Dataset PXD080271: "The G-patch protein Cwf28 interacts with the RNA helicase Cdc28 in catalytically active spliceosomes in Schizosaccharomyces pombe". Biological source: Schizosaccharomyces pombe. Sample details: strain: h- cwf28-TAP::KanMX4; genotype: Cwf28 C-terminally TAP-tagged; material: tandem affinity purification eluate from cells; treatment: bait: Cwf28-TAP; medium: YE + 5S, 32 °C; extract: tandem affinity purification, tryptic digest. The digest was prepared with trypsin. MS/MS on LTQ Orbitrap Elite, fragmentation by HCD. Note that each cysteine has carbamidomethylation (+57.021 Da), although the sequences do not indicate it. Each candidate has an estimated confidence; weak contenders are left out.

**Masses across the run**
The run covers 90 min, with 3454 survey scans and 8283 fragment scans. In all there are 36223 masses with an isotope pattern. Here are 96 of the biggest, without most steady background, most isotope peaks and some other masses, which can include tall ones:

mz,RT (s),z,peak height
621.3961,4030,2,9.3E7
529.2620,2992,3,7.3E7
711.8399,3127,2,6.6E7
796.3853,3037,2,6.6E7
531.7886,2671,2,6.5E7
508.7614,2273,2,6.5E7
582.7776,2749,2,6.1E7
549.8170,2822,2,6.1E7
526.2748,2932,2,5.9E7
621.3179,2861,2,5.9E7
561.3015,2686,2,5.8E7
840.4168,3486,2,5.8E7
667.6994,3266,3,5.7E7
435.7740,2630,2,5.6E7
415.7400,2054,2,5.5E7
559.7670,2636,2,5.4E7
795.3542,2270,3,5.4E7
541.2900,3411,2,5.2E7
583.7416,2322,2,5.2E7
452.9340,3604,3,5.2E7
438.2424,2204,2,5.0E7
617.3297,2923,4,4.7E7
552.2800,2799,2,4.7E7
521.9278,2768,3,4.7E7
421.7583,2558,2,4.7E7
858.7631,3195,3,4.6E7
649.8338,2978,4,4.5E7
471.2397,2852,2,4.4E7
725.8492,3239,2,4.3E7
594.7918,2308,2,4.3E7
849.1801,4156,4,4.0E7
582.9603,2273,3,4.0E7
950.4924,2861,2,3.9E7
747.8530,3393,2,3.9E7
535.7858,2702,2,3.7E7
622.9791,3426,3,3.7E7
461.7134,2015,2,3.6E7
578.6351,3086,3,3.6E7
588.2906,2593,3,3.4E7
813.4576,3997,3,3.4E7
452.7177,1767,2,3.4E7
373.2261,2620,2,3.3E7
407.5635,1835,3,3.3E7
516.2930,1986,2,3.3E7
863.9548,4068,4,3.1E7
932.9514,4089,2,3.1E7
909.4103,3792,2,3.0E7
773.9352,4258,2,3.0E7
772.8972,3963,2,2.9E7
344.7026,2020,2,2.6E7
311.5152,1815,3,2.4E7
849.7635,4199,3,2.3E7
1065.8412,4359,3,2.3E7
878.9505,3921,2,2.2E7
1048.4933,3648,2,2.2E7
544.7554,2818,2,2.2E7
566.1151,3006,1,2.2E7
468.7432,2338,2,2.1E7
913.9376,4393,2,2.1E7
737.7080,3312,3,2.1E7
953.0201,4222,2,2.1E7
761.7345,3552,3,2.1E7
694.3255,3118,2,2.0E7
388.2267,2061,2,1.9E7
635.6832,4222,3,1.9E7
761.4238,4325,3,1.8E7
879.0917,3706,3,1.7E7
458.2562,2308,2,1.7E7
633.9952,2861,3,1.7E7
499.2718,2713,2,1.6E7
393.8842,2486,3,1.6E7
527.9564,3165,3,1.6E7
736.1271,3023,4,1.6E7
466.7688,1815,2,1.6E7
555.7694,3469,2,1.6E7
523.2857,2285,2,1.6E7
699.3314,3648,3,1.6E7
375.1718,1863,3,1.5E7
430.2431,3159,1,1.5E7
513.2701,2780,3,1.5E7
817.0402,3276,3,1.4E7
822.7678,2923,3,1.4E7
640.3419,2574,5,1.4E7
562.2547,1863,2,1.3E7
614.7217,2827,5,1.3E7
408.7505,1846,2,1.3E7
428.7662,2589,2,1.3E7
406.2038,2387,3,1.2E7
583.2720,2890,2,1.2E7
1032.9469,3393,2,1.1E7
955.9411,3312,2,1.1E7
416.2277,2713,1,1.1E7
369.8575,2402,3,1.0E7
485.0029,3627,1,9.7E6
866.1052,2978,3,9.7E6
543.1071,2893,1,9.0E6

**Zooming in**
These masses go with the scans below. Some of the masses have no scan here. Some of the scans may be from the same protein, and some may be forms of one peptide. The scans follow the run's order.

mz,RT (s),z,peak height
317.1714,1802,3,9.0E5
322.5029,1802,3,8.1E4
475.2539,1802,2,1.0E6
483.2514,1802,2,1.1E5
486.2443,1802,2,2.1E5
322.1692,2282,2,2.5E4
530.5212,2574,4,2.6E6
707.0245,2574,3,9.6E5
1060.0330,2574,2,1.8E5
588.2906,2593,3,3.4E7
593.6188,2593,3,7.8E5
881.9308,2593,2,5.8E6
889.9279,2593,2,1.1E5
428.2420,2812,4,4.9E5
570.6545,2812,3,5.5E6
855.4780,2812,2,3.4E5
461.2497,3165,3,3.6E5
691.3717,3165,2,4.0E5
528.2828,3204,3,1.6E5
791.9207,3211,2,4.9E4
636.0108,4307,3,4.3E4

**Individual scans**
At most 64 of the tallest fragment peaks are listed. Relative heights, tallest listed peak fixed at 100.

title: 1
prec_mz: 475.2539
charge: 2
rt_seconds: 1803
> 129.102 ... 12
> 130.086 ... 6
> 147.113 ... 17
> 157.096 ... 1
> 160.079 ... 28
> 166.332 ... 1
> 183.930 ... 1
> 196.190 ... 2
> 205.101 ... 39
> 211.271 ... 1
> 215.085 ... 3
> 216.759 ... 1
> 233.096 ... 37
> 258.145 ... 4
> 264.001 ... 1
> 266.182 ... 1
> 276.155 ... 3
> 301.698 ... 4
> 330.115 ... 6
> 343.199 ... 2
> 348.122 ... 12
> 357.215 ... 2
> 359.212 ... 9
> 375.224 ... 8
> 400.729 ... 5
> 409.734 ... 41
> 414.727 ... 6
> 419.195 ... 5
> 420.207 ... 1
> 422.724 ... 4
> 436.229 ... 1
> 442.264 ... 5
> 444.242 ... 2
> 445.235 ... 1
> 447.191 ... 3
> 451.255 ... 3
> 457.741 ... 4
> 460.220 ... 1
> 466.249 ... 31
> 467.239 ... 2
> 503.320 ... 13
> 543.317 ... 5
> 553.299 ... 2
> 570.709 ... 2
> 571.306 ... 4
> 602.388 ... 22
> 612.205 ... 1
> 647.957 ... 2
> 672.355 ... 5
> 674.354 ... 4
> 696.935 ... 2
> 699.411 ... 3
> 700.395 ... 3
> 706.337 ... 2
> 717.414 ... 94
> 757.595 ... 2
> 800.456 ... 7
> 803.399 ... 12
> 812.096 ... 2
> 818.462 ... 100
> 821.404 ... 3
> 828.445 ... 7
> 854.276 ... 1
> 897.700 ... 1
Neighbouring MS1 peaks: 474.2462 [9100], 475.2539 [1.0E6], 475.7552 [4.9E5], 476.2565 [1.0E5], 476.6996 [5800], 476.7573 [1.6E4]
Assignment: MTDVKVEK, firm
From: Pre-mRNA-splicing factor ATP-dependent RNA helicase-like protein cdc28 (cdc28, Q10752)
Peak assignments: y1 147.113 | y2 276.155 | y3 375.224 | y4 503.320 | y5 602.388 | y5^2 301.698 | y6 717.414 | y6^2 359.212 | y7 818.462 | y7^2 409.734 | b2 233.096 | b3 348.122 | b4 447.191 | b6 674.354 | b7 803.399 | y1-H2O 129.102 | y1-NH3 130.086 | y2-H2O 258.145 | y3-H2O 357.215 | y7-H2O 800.456 | y7-H2O^2 400.729 | b2-H2O 215.085 | b3-H2O 330.115 | a2 205.101 | a4 419.195 | precursor-H2O^2 466.249 | DVK internal 343.199 | DVKV internal 442.264

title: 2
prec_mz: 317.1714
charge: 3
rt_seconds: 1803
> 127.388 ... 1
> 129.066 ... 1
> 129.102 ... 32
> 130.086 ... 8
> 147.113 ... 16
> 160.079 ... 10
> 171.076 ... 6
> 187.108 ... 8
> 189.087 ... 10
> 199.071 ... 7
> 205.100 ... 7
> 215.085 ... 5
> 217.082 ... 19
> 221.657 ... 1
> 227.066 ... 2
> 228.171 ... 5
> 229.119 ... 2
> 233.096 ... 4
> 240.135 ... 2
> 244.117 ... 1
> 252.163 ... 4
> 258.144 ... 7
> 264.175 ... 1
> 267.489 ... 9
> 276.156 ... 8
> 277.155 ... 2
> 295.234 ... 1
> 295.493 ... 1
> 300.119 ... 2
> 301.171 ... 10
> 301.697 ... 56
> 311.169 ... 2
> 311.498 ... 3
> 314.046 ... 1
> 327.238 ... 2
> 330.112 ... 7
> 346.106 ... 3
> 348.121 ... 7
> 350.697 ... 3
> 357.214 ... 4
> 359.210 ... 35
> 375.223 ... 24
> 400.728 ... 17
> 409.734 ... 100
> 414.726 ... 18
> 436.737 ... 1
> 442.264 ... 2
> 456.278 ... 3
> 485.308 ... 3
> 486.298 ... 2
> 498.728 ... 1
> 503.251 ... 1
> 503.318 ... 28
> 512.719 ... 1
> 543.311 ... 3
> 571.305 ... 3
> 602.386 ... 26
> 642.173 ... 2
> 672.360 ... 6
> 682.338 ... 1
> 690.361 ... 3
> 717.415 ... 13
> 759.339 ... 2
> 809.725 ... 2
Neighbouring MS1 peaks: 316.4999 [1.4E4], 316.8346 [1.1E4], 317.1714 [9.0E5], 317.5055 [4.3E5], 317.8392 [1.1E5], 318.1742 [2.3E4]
Same neutral mass as scan 1, at another charge and at about the same time. Shared peaks include that scan's y2, y3, y4, y5, y5^2, y6, y6^2 and y7^2.
Assignment: MTDVKVEK, firm
From: Pre-mRNA-splicing factor ATP-dependent RNA helicase-like protein cdc28 (cdc28, Q10752)
Peak assignments: y1 147.113 | y2 276.156 | y3 375.223 | y4 503.318 | y4^2 252.163 | y5 602.386 | y5^2 301.697 | y6 717.415 | y6^2 359.210 | y7^2 409.734 | b2 233.096 | b3 348.121 | y1-H2O 129.102 | y1-NH3 130.086 | y2-H2O 258.144 | y3-H2O 357.214 | y4-H2O 485.308 | y6-NH3^2 350.697 | y7-H2O^2 400.728 | b2-H2O 215.085 | b3-H2O 330.112 | a2 205.100 | precursor-H2O^3 311.169 | precursor-NH3^3 311.498 | TD-CO internal 189.087 | TD-H2O internal 199.071 | TD internal 217.082 | VK internal 228.171 | VE internal 229.119 | VKV internal 327.238 | DVKV internal 442.264 | VKVE internal 456.278

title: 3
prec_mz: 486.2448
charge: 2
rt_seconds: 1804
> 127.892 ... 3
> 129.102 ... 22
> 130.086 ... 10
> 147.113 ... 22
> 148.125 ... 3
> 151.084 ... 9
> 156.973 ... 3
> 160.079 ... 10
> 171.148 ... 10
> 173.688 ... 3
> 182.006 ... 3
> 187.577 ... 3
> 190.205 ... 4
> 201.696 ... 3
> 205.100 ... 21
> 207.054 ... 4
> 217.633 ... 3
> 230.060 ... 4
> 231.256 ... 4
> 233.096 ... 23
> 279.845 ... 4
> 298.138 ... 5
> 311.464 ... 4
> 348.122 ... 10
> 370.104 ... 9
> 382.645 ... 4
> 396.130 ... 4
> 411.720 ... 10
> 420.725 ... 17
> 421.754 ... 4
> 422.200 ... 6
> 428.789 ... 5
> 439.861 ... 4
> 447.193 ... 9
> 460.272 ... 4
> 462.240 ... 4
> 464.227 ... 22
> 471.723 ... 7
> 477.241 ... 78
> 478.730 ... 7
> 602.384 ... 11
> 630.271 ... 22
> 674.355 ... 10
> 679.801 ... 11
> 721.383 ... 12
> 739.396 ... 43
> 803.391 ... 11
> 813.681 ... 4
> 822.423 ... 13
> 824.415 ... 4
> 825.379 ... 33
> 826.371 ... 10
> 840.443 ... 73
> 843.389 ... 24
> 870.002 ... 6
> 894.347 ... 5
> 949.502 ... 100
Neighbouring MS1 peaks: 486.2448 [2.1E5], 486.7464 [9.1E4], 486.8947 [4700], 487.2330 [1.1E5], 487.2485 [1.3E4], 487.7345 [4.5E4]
Compared with scan 1, the neutral mass is about 21.98 Da heavier. Recurring here: that scan's b2, b3, b4, b6 and y1. Shifted by that mass, divided by the ion's charge: scan 1's b7 to 825.379, y2 to 298.138, y6 to 739.396, y7 to 840.443, y7^2 to 420.725.
Assignment: MTDVKVEK with a sodium ion in place of a proton (+21.982 Da) (unlocalised), good
From: Pre-mRNA-splicing factor ATP-dependent RNA helicase-like protein cdc28 (cdc28, Q10752)
Peak assignments: y1 147.113 | y2 298.138 | y6 739.396 | y7 840.443 | y7^2 420.725 | b2 233.096 | b3 348.122 | b4 447.193 | b6 674.355 | b7 825.379 | y1-H2O 129.102 | y1-NH3 130.086 | y6-H2O 721.383 | y7-H2O^2 411.720 | a2 205.100 | precursor-H2O^2 477.241

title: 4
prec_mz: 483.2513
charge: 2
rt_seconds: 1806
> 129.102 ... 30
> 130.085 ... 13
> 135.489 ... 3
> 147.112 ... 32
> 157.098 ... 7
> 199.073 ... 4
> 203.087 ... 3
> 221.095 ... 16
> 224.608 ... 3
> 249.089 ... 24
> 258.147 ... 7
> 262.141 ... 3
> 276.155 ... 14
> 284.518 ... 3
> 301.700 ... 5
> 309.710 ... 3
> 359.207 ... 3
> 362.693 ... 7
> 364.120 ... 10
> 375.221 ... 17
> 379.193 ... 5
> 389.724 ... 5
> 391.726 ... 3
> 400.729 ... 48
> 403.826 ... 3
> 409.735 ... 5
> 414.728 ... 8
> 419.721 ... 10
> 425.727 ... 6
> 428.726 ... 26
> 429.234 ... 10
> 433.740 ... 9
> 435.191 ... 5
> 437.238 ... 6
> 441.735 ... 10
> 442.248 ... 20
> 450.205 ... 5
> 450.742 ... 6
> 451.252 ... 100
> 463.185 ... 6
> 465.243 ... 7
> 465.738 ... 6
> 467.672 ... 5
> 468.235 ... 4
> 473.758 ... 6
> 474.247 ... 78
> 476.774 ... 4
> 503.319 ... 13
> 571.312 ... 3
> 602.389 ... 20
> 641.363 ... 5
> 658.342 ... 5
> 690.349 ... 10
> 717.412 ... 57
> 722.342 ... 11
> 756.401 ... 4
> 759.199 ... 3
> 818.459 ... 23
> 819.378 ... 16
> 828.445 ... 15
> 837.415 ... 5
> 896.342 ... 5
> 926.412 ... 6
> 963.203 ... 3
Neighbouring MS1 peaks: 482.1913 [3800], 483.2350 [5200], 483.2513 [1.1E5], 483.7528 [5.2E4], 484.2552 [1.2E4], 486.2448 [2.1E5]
Against scan 1, this peptide measures about 15.99 Da heavier. Recurring here: that scan's y3, y4, y5, y5^2, y6, y6^2, y7 and y7^2. Shifted by that mass: scan 1's b2 to 249.089, b3 to 364.120, b4 to 463.185, b6 to 690.349.
Assignment: M[+15.9949]TDVKVEK, firm
From: Pre-mRNA-splicing factor ATP-dependent RNA helicase-like protein cdc28 (cdc28, Q10752)
Peak assignments: y1 147.112 | y2 276.155 | y3 375.221 | y4 503.319 | y5 602.389 | y5^2 301.700 | y6 717.412 | y6^2 359.207 | y7 818.459 | y7^2 409.735 | b2 249.089 | b3 364.120 | b4 463.185 | b6 690.349 | y1-H2O 129.102 | y1-NH3 130.085 | y2-H2O 258.147 | y7-H2O^2 400.729 | a2 221.095 | a4 435.191 | precursor-CH4SO^2 451.252 | precursor-H2O^2 474.247

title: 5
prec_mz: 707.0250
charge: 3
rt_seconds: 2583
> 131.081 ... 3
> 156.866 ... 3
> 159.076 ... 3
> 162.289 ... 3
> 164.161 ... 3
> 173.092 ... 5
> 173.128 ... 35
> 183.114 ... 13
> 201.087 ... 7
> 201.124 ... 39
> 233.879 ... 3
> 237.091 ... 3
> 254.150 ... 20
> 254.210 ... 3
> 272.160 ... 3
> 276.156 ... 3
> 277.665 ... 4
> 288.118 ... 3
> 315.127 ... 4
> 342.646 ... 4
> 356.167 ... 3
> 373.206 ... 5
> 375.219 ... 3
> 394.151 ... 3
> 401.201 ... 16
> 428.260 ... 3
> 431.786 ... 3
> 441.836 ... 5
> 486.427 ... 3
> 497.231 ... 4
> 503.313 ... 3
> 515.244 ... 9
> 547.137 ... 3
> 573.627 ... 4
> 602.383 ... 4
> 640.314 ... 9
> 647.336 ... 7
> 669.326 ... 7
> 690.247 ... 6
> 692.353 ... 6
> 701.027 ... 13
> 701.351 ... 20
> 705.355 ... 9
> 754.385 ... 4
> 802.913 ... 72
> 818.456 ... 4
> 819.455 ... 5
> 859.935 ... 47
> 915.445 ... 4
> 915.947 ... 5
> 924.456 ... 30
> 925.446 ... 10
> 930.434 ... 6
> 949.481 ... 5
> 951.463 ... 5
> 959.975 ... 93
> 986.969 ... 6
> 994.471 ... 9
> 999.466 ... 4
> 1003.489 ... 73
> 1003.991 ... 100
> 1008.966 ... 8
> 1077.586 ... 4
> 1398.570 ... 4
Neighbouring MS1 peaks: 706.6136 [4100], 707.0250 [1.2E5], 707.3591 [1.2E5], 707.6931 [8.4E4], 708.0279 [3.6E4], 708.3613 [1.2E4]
Compared with scan 1, the neutral mass is about 1169.56 Da heavier. The peaks in common include scan 1's y2, y3, y4, y5 and y7.
Assignment: LSAENPVDTDKMTDVKVEK, firm
From: Pre-mRNA-splicing factor ATP-dependent RNA helicase-like protein cdc28 (cdc28, Q10752)
Peak assignments: y2 276.156 | y3 375.219 | y4 503.313 | y5 602.383 | y7 818.456 | y9 1077.586 | y11^2 647.336 | y13^2 754.385 | y14^2 802.913 | y15^2 859.935 | y16^2 924.456 | y17^2 959.975 | y17^3 640.314 | y18^2 1003.489 | y18^3 669.326 | b2 201.124 | b3 272.160 | b4 401.201 | b5 515.244 | b18^2 986.969 | y16-H2O^2 915.445 | y16-NH3^2 915.947 | y17-NH3^2 951.463 | y18-H2O^2 994.471 | b2-H2O 183.114 | b3-H2O 254.150 | b5-H2O 497.231 | a2 173.128 | a4 373.206 | precursor-H2O^3 701.027 | precursor-NH3^3 701.351 | SA-CO internal 131.081 | SA internal 159.076 | AE-CO internal 173.092 | AE internal 201.087 | SAE internal 288.118 | AEN internal 315.127 | y18^2 13C 1003.991

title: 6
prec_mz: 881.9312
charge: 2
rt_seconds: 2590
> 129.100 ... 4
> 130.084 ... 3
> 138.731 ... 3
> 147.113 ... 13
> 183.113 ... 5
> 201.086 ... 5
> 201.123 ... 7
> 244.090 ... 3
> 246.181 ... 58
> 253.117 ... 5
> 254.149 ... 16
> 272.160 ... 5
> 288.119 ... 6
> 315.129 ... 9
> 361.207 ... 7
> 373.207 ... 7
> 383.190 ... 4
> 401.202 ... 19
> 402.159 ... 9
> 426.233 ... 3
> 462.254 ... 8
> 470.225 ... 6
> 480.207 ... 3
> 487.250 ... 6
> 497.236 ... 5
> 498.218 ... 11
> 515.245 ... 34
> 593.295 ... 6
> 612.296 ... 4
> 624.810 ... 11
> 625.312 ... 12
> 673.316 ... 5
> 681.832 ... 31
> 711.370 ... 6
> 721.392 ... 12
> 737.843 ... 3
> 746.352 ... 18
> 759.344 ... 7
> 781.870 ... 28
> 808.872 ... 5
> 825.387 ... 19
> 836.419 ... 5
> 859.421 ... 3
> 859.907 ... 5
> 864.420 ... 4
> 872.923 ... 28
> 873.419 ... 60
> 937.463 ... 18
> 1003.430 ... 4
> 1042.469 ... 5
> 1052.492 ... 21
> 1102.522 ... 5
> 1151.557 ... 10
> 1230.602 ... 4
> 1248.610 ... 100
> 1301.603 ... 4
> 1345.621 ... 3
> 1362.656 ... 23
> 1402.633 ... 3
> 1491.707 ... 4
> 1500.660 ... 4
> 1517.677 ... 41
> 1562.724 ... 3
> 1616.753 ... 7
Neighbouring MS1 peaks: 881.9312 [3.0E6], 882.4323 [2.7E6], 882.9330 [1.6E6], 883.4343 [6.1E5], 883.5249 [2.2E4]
Compared with scan 5, the neutral mass is about 356.21 Da lighter. Recurring here: scan 5's b2, b3, b4 and b5. Moved by the same mass, divided by the ion's charge: scan 5's b18^2 to 808.872 (b15^2 here), y4 to 147.113 (y1 here), y5 to 246.181 (y2 here), y7 to 462.254 (y4 here), y9 to 721.392 (y6 here).
Assignment: LSAENPVDTDKMTDVK, firm
From: Pre-mRNA-splicing factor ATP-dependent RNA helicase-like protein cdc28 (cdc28, Q10752)
Peak assignments: y1 147.113 | y2 246.181 | y3 361.207 | y4 462.254 | y5 593.295 | y6 721.392 | y7 836.419 | y8 937.463 | y9 1052.492 | y10 1151.557 | y11 1248.610 | y11^2 624.810 | y12 1362.656 | y12^2 681.832 | y13 1491.707 | y13^2 746.352 | y14 1562.724 | y14^2 781.870 | y15^2 825.387 | b2 201.123 | b3 272.160 | b4 401.202 | b5 515.245 | b6 612.296 | b7 711.370 | b10 1042.469 | b12 1301.603 | b14 1517.677 | b14^2 759.344 | b15 1616.753 | b15^2 808.872 | y1-NH3 130.084 | y11-H2O 1230.602 | y12-NH3 1345.621 | y12-NH3^2 673.316 | y13-NH3^2 737.843 | b2-H2O 183.113 | b3-H2O 254.149 | b4-H2O 383.190 | b5-H2O 497.236 | b5-NH3 498.218 | b14-NH3 1500.660 | a4 373.207 | a5 487.250 | precursor-H2O^2 872.923 | precursor-NH3^2 873.419 | AE internal 201.086 | EN internal 244.090 | SAE internal 288.119 | AEN internal 315.129 | SAEN internal 402.159 | y11^2 13C 625.312

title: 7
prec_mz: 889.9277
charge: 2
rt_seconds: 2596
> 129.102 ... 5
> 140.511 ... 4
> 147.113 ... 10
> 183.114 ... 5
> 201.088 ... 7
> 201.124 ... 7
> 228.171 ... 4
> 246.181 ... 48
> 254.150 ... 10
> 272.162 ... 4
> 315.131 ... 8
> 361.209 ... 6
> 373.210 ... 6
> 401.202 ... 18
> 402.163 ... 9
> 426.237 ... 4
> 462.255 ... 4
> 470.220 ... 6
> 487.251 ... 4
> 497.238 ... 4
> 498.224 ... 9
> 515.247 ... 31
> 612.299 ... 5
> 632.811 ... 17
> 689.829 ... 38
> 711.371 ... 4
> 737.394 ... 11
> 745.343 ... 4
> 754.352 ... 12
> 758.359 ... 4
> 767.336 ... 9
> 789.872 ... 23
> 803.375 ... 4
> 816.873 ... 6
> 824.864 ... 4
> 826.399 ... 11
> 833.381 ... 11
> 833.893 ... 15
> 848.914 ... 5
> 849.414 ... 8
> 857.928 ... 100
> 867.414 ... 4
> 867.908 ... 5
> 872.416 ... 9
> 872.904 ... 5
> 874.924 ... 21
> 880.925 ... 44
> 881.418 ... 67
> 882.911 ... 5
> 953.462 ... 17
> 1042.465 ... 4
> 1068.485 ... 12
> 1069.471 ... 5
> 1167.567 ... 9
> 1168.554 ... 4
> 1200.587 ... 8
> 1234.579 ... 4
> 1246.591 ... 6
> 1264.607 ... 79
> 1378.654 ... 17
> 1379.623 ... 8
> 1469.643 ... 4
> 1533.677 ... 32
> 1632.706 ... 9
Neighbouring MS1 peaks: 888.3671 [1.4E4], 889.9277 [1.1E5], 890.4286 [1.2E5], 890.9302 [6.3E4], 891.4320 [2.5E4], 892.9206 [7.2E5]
Compared with scan 6, this peptide measures about 15.99 Da heavier. The peaks in common include scan 6's b5, b6, b7, b10, y1, y2, y3 and y4. Moved by the same mass, divided by the ion's charge: scan 6's b14 to 1533.677, b14^2 to 767.336, b15^2 to 816.873, y6 to 737.394, y8 to 953.462.
Assignment: LSAENPVDTDKM[+15.9949]TDVK, firm
From: Pre-mRNA-splicing factor ATP-dependent RNA helicase-like protein cdc28 (cdc28, Q10752)
Peak assignments: y1 147.113 | y2 246.181 | y3 361.209 | y4 462.255 | y6 737.394 | y8 953.462 | y9 1068.485 | y10 1167.567 | y11 1264.607 | y11^2 632.811 | y12 1378.654 | y12^2 689.829 | y13^2 754.352 | y14^2 789.872 | y15^2 833.381 | b2 201.124 | b3 272.162 | b4 401.202 | b5 515.247 | b6 612.299 | b7 711.371 | b8 826.399 | b10 1042.465 | b14 1533.677 | b14^2 767.336 | b15^2 816.873 | y1-H2O 129.102 | y2-H2O 228.171 | y11-H2O 1246.591 | y13-H2O^2 745.343 | y15-NH3^2 824.864 | b2-H2O 183.114 | b3-H2O 254.150 | b5-H2O 497.238 | b5-NH3 498.224 | a4 373.210 | a5 487.251 | precursor-CH4SO^2 857.928 | precursor-H2O^2 880.925 | precursor-NH3^2 881.418 | AE internal 201.088 | AEN internal 315.131 | SAEN internal 402.163

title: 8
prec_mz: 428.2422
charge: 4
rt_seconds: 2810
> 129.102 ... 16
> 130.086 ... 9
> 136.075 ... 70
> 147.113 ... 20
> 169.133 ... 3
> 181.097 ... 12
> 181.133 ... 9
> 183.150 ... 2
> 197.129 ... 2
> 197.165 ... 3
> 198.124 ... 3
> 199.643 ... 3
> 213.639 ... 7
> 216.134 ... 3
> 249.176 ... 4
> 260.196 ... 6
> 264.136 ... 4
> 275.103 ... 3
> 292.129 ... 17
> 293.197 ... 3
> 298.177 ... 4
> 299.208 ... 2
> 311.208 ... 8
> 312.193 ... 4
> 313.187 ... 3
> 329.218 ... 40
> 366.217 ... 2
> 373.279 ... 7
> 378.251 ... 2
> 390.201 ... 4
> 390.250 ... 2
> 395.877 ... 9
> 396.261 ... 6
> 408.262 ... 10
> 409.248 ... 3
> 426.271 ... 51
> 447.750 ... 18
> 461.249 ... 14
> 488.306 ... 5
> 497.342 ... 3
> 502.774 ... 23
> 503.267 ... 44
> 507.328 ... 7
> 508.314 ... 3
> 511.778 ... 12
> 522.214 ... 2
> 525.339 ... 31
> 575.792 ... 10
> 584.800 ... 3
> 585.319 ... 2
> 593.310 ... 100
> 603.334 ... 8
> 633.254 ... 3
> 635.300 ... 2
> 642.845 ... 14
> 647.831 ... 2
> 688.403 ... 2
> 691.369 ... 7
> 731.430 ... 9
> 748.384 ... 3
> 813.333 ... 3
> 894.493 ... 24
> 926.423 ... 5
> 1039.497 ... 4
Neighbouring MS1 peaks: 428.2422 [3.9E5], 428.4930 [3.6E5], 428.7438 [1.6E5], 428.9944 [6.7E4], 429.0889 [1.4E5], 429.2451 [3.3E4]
Assignment: KSLPVYQYKDDLLK, firm
From: Pre-mRNA-splicing factor ATP-dependent RNA helicase-like protein cdc28 (cdc28, Q10752)
Peak assignments: y1 147.113 | y2 260.196 | y3 373.279 | y4 488.306 | y5 603.334 | y6 731.430 | y6^2 366.217 | y7 894.493 | y7^2 447.750 | y8^2 511.778 | y9^2 593.310 | y9^3 395.877 | y10^2 642.845 | y11^2 691.369 | y11^3 461.249 | b2 216.134 | b3 329.218 | b4 426.271 | b4^2 213.639 | b5 525.339 | b6 688.403 | y1-H2O 129.102 | y1-NH3 130.086 | y5-H2O 585.319 | y8-H2O^2 502.774 | y8-NH3^2 503.267 | y9-NH3^2 584.800 | b2-H2O 198.124 | b3-H2O 311.208 | b3-NH3 312.193 | b4-H2O 408.262 | b4-NH3 409.248 | b5-H2O 507.328 | b5-NH3 508.314 | a5 497.342 | PV-CO internal 169.133 | PV internal 197.129 | YQ-CO internal 264.136 | YQ internal 292.129 | SLP internal 298.177 | imm Y 136.075

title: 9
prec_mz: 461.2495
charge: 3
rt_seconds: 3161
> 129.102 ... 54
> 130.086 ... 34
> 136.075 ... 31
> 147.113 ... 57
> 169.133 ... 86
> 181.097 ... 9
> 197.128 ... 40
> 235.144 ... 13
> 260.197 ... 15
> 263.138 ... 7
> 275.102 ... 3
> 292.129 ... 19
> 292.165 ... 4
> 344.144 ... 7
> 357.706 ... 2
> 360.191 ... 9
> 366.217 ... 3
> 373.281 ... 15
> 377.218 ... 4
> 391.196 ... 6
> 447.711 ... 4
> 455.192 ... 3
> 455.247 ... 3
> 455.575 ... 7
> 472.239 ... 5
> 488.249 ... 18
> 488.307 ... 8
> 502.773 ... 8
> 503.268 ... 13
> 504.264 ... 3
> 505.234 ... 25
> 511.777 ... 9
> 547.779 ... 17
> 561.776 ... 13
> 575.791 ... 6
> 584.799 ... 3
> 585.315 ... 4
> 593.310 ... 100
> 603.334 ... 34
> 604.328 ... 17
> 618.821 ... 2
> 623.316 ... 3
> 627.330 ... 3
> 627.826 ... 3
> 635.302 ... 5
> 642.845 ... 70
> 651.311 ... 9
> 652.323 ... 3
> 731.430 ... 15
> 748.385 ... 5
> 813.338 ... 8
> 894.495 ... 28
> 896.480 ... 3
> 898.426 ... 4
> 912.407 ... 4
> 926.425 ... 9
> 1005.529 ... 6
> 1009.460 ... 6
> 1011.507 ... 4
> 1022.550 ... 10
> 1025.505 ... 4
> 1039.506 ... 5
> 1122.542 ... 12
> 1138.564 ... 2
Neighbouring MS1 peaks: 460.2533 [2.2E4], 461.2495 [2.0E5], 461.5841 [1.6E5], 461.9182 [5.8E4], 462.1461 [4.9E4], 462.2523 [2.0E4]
Against scan 8, this peptide measures about 328.21 Da lighter. Shared peaks include that scan's y4, y5, y6, y6^2, y7, y8^2, y9^2 and y10^2. Shifted by that mass: that scan's b5 to 197.128 (b2 here), b6 to 360.191 (b3 here).
Assignment: PVYQYKDDLLK, firm
From: Pre-mRNA-splicing factor ATP-dependent RNA helicase-like protein cdc28 (cdc28, Q10752)
Peak assignments: y1 147.113 | y2 260.197 | y3 373.281 | y4 488.307 | y5 603.334 | y6 731.430 | y6^2 366.217 | y7 894.495 | y8 1022.550 | y8^2 511.777 | y9^2 593.310 | y10^2 642.845 | b2 197.128 | b3 360.191 | b4 488.249 | b5 651.311 | b8 1009.460 | b8^2 505.234 | b9 1122.542 | b9^2 561.776 | y1-H2O 129.102 | y1-NH3 130.086 | y6-NH3^2 357.706 | y8-NH3 1005.529 | y8-H2O^2 502.773 | y8-NH3^2 503.268 | y9-NH3^2 584.799 | a2 169.133 | a5 623.316 | precursor-H2O^3 455.247 | precursor-NH3^3 455.575 | VY-CO internal 235.144 | VY internal 263.138 | YQ internal 292.129 | YK internal 292.165 | DDL internal 344.144 | VYQ internal 391.196 | YQY internal 455.192 | KDDL internal 472.239 | imm Y 136.075

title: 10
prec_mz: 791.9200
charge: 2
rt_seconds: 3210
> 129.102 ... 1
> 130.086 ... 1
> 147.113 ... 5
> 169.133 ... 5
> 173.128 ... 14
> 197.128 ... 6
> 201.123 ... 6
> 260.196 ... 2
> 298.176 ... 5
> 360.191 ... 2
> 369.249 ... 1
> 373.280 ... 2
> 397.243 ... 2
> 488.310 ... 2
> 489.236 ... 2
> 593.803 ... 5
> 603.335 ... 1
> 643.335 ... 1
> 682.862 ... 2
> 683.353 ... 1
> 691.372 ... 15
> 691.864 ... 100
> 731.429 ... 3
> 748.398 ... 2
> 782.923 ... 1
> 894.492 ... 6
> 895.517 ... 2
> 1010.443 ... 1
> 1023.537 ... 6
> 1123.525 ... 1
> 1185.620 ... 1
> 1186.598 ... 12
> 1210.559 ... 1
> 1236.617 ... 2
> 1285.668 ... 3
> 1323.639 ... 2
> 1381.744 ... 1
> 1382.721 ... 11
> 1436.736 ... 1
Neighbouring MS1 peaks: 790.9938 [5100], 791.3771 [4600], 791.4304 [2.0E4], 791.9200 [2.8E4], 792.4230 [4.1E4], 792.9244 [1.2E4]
Relative to scan 8, this peptide measures about 127.11 Da lighter. Recurring here: that scan's y1, y2, y3, y4, y5, y6 and y7.
Assignment: SLPVYQ[+0.9840]YKDDLLK, firm
From: Pre-mRNA-splicing factor ATP-dependent RNA helicase-like protein cdc28 (cdc28, Q10752)
Peak assignments: y1 147.113 | y2 260.196 | y3 373.280 | y4 488.310 | y5 603.335 | y6 731.429 | y7 894.492 | y8 1023.537 | y9 1186.598 | y9^2 593.803 | y10 1285.668 | y10^2 643.335 | y11 1382.721 | y11^2 691.864 | y12^2 748.398 | b2 201.123 | b3 298.176 | b4 397.243 | b10 1210.559 | b11 1323.639 | b12 1436.736 | y1-H2O 129.102 | y1-NH3 130.086 | y11-H2O^2 682.862 | y11-NH3^2 683.353 | a2 173.128 | a4 369.249 | precursor-H2O^2 782.923 | PV-CO internal 169.133 | PV internal 197.128 | PVY internal 360.191 | PVYQ[+0.9840] internal 489.236

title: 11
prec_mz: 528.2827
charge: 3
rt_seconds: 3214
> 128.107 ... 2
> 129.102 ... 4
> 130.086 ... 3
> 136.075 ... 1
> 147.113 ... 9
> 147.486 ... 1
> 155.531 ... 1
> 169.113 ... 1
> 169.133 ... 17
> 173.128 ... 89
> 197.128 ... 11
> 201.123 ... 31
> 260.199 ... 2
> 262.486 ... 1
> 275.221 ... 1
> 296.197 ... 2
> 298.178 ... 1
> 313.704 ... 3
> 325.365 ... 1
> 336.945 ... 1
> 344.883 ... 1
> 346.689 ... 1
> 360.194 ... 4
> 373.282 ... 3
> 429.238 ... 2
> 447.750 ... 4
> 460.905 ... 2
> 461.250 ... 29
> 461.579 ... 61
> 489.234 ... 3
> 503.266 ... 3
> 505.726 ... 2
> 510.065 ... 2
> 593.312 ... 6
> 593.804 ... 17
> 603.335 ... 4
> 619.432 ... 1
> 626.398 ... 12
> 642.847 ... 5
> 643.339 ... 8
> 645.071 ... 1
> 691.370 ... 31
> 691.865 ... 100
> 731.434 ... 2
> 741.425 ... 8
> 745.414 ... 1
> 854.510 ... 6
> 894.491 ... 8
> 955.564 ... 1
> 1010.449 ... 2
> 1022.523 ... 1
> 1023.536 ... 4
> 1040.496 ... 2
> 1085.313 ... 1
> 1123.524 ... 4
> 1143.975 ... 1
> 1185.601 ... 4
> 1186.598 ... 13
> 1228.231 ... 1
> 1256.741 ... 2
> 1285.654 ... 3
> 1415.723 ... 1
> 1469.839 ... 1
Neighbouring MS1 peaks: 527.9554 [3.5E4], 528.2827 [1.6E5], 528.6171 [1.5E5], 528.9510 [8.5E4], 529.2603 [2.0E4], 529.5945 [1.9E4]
The same neutral mass as scan 10, in a different charge state and at about the same time. Shared peaks include that scan's y5, y6, y7, y8, y9, y9^2, y10^2 and y11^2.
Assignment: SLPVYQ[+0.9840]YKDDLLK, firm
From: Pre-mRNA-splicing factor ATP-dependent RNA helicase-like protein cdc28 (cdc28, Q10752)
Peak assignments: y1 147.113 | y2 260.199 | y3 373.282 | y5 603.335 | y6 731.434 | y7 894.491 | y7^2 447.750 | y8 1023.536 | y9 1186.598 | y9^2 593.804 | y10^2 643.339 | y11^2 691.865 | y11^3 461.579 | b2 201.123 | b3 298.178 | y1-H2O 129.102 | y1-NH3 130.086 | y8-H2O^2 503.266 | a2 173.128 | PV-CO internal 169.133 | PV internal 197.128 | PVY internal 360.194 | PVYQ[+0.9840] internal 489.234 | imm Y 136.075

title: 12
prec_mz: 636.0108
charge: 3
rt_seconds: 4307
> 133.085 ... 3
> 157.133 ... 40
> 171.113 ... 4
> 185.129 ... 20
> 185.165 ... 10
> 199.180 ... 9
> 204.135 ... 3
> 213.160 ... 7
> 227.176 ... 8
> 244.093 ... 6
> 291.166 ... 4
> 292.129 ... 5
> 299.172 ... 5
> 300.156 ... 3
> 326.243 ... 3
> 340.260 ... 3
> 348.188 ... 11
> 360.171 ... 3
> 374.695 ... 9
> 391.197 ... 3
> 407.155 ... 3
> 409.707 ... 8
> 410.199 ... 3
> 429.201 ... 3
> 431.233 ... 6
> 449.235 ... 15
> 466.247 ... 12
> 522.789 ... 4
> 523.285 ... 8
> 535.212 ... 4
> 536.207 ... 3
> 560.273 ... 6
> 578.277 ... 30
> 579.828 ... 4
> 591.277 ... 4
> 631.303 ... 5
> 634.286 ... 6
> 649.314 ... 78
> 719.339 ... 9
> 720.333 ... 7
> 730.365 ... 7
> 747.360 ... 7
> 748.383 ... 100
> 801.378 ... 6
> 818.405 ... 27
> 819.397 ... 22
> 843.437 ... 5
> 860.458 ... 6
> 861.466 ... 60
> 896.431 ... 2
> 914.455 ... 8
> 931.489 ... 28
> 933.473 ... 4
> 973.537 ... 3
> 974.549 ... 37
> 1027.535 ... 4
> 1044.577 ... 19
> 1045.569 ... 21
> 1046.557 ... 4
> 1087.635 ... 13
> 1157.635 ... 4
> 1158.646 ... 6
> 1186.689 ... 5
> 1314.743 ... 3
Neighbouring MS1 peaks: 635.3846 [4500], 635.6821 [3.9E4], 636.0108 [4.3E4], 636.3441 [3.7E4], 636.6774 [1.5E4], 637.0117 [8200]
Assignment: AINEYQVLLIVAETGSGK as its M+1 isotope, good
From: Pre-mRNA-splicing factor ATP-dependent RNA helicase-like protein cdc28 (cdc28, Q10752)
Peak assignments: y2 204.135 | y3 291.166 | y4 348.188 | y5 449.235 | y6 578.277 | y7 649.314 | y8 748.383 | y8^2 374.695 | y9 861.466 | y9^2 431.233 | y10 974.549 | y11 1087.635 | b2 185.129 | b3 299.172 | b5 591.277 | b6 719.339 | b7 818.405 | b8 931.489 | b9 1044.577 | y6-H2O 560.273 | y7-H2O 631.303 | y8-H2O 730.365 | b4-H2O 410.199 | b7-NH3 801.378 | b8-NH3 914.455 | b9-NH3 1027.535 | a2 157.133 | VA internal 171.113 | VL-CO internal 185.165 | LL-CO internal 199.180 | VL internal 213.160 | LL internal 227.176 | NE internal 244.093 | YQ internal 292.129 | VAE internal 300.156 | VLL internal 326.243 | LLI internal 340.260 | YQV internal 391.197 | NEY internal 407.155 | NEYQ internal 535.212

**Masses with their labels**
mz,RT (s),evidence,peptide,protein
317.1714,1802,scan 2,MTDVKVEK,cdc28
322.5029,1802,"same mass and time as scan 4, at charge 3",M[+15.9949]TDVKVEK,cdc28
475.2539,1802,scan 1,MTDVKVEK,cdc28
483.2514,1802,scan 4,M[+15.9949]TDVKVEK,cdc28
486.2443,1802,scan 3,MTDVKVEK + a sodium ion in place of a proton (+21.982 Da) (site open),cdc28
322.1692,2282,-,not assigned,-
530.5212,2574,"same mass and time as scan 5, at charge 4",LSAENPVDTDKMTDVKVEK,cdc28
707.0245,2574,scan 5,LSAENPVDTDKMTDVKVEK,cdc28
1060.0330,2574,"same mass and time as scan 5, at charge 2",LSAENPVDTDKMTDVKVEK,cdc28
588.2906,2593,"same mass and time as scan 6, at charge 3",LSAENPVDTDKMTDVK,cdc28
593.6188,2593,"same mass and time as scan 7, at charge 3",LSAENPVDTDKM[+15.9949]TDVK,cdc28
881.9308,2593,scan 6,LSAENPVDTDKMTDVK,cdc28
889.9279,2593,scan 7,LSAENPVDTDKM[+15.9949]TDVK,cdc28
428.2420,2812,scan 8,KSLPVYQYKDDLLK,cdc28
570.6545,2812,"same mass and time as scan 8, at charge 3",KSLPVYQYKDDLLK,cdc28
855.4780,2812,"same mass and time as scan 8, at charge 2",KSLPVYQYKDDLLK,cdc28
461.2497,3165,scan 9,PVYQYKDDLLK,cdc28
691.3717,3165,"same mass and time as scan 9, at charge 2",PVYQYKDDLLK,cdc28
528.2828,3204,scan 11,SLPVYQ[+0.9840]YKDDLLK,cdc28
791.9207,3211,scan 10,SLPVYQ[+0.9840]YKDDLLK,cdc28
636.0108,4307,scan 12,AINEYQVLLIVAETGSGK as its M+1 isotope,cdc28

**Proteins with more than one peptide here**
- Scans 1, 2, 3, 4, 5, 6, 7, 8, 9, 10, 11 and 12: 7 peptides of Pre-mRNA-splicing factor ATP-dependent RNA helicase-like protein cdc28 (cdc28, Q10752). These scans cover residues 391-409 and 416-447 of its 1055 residues.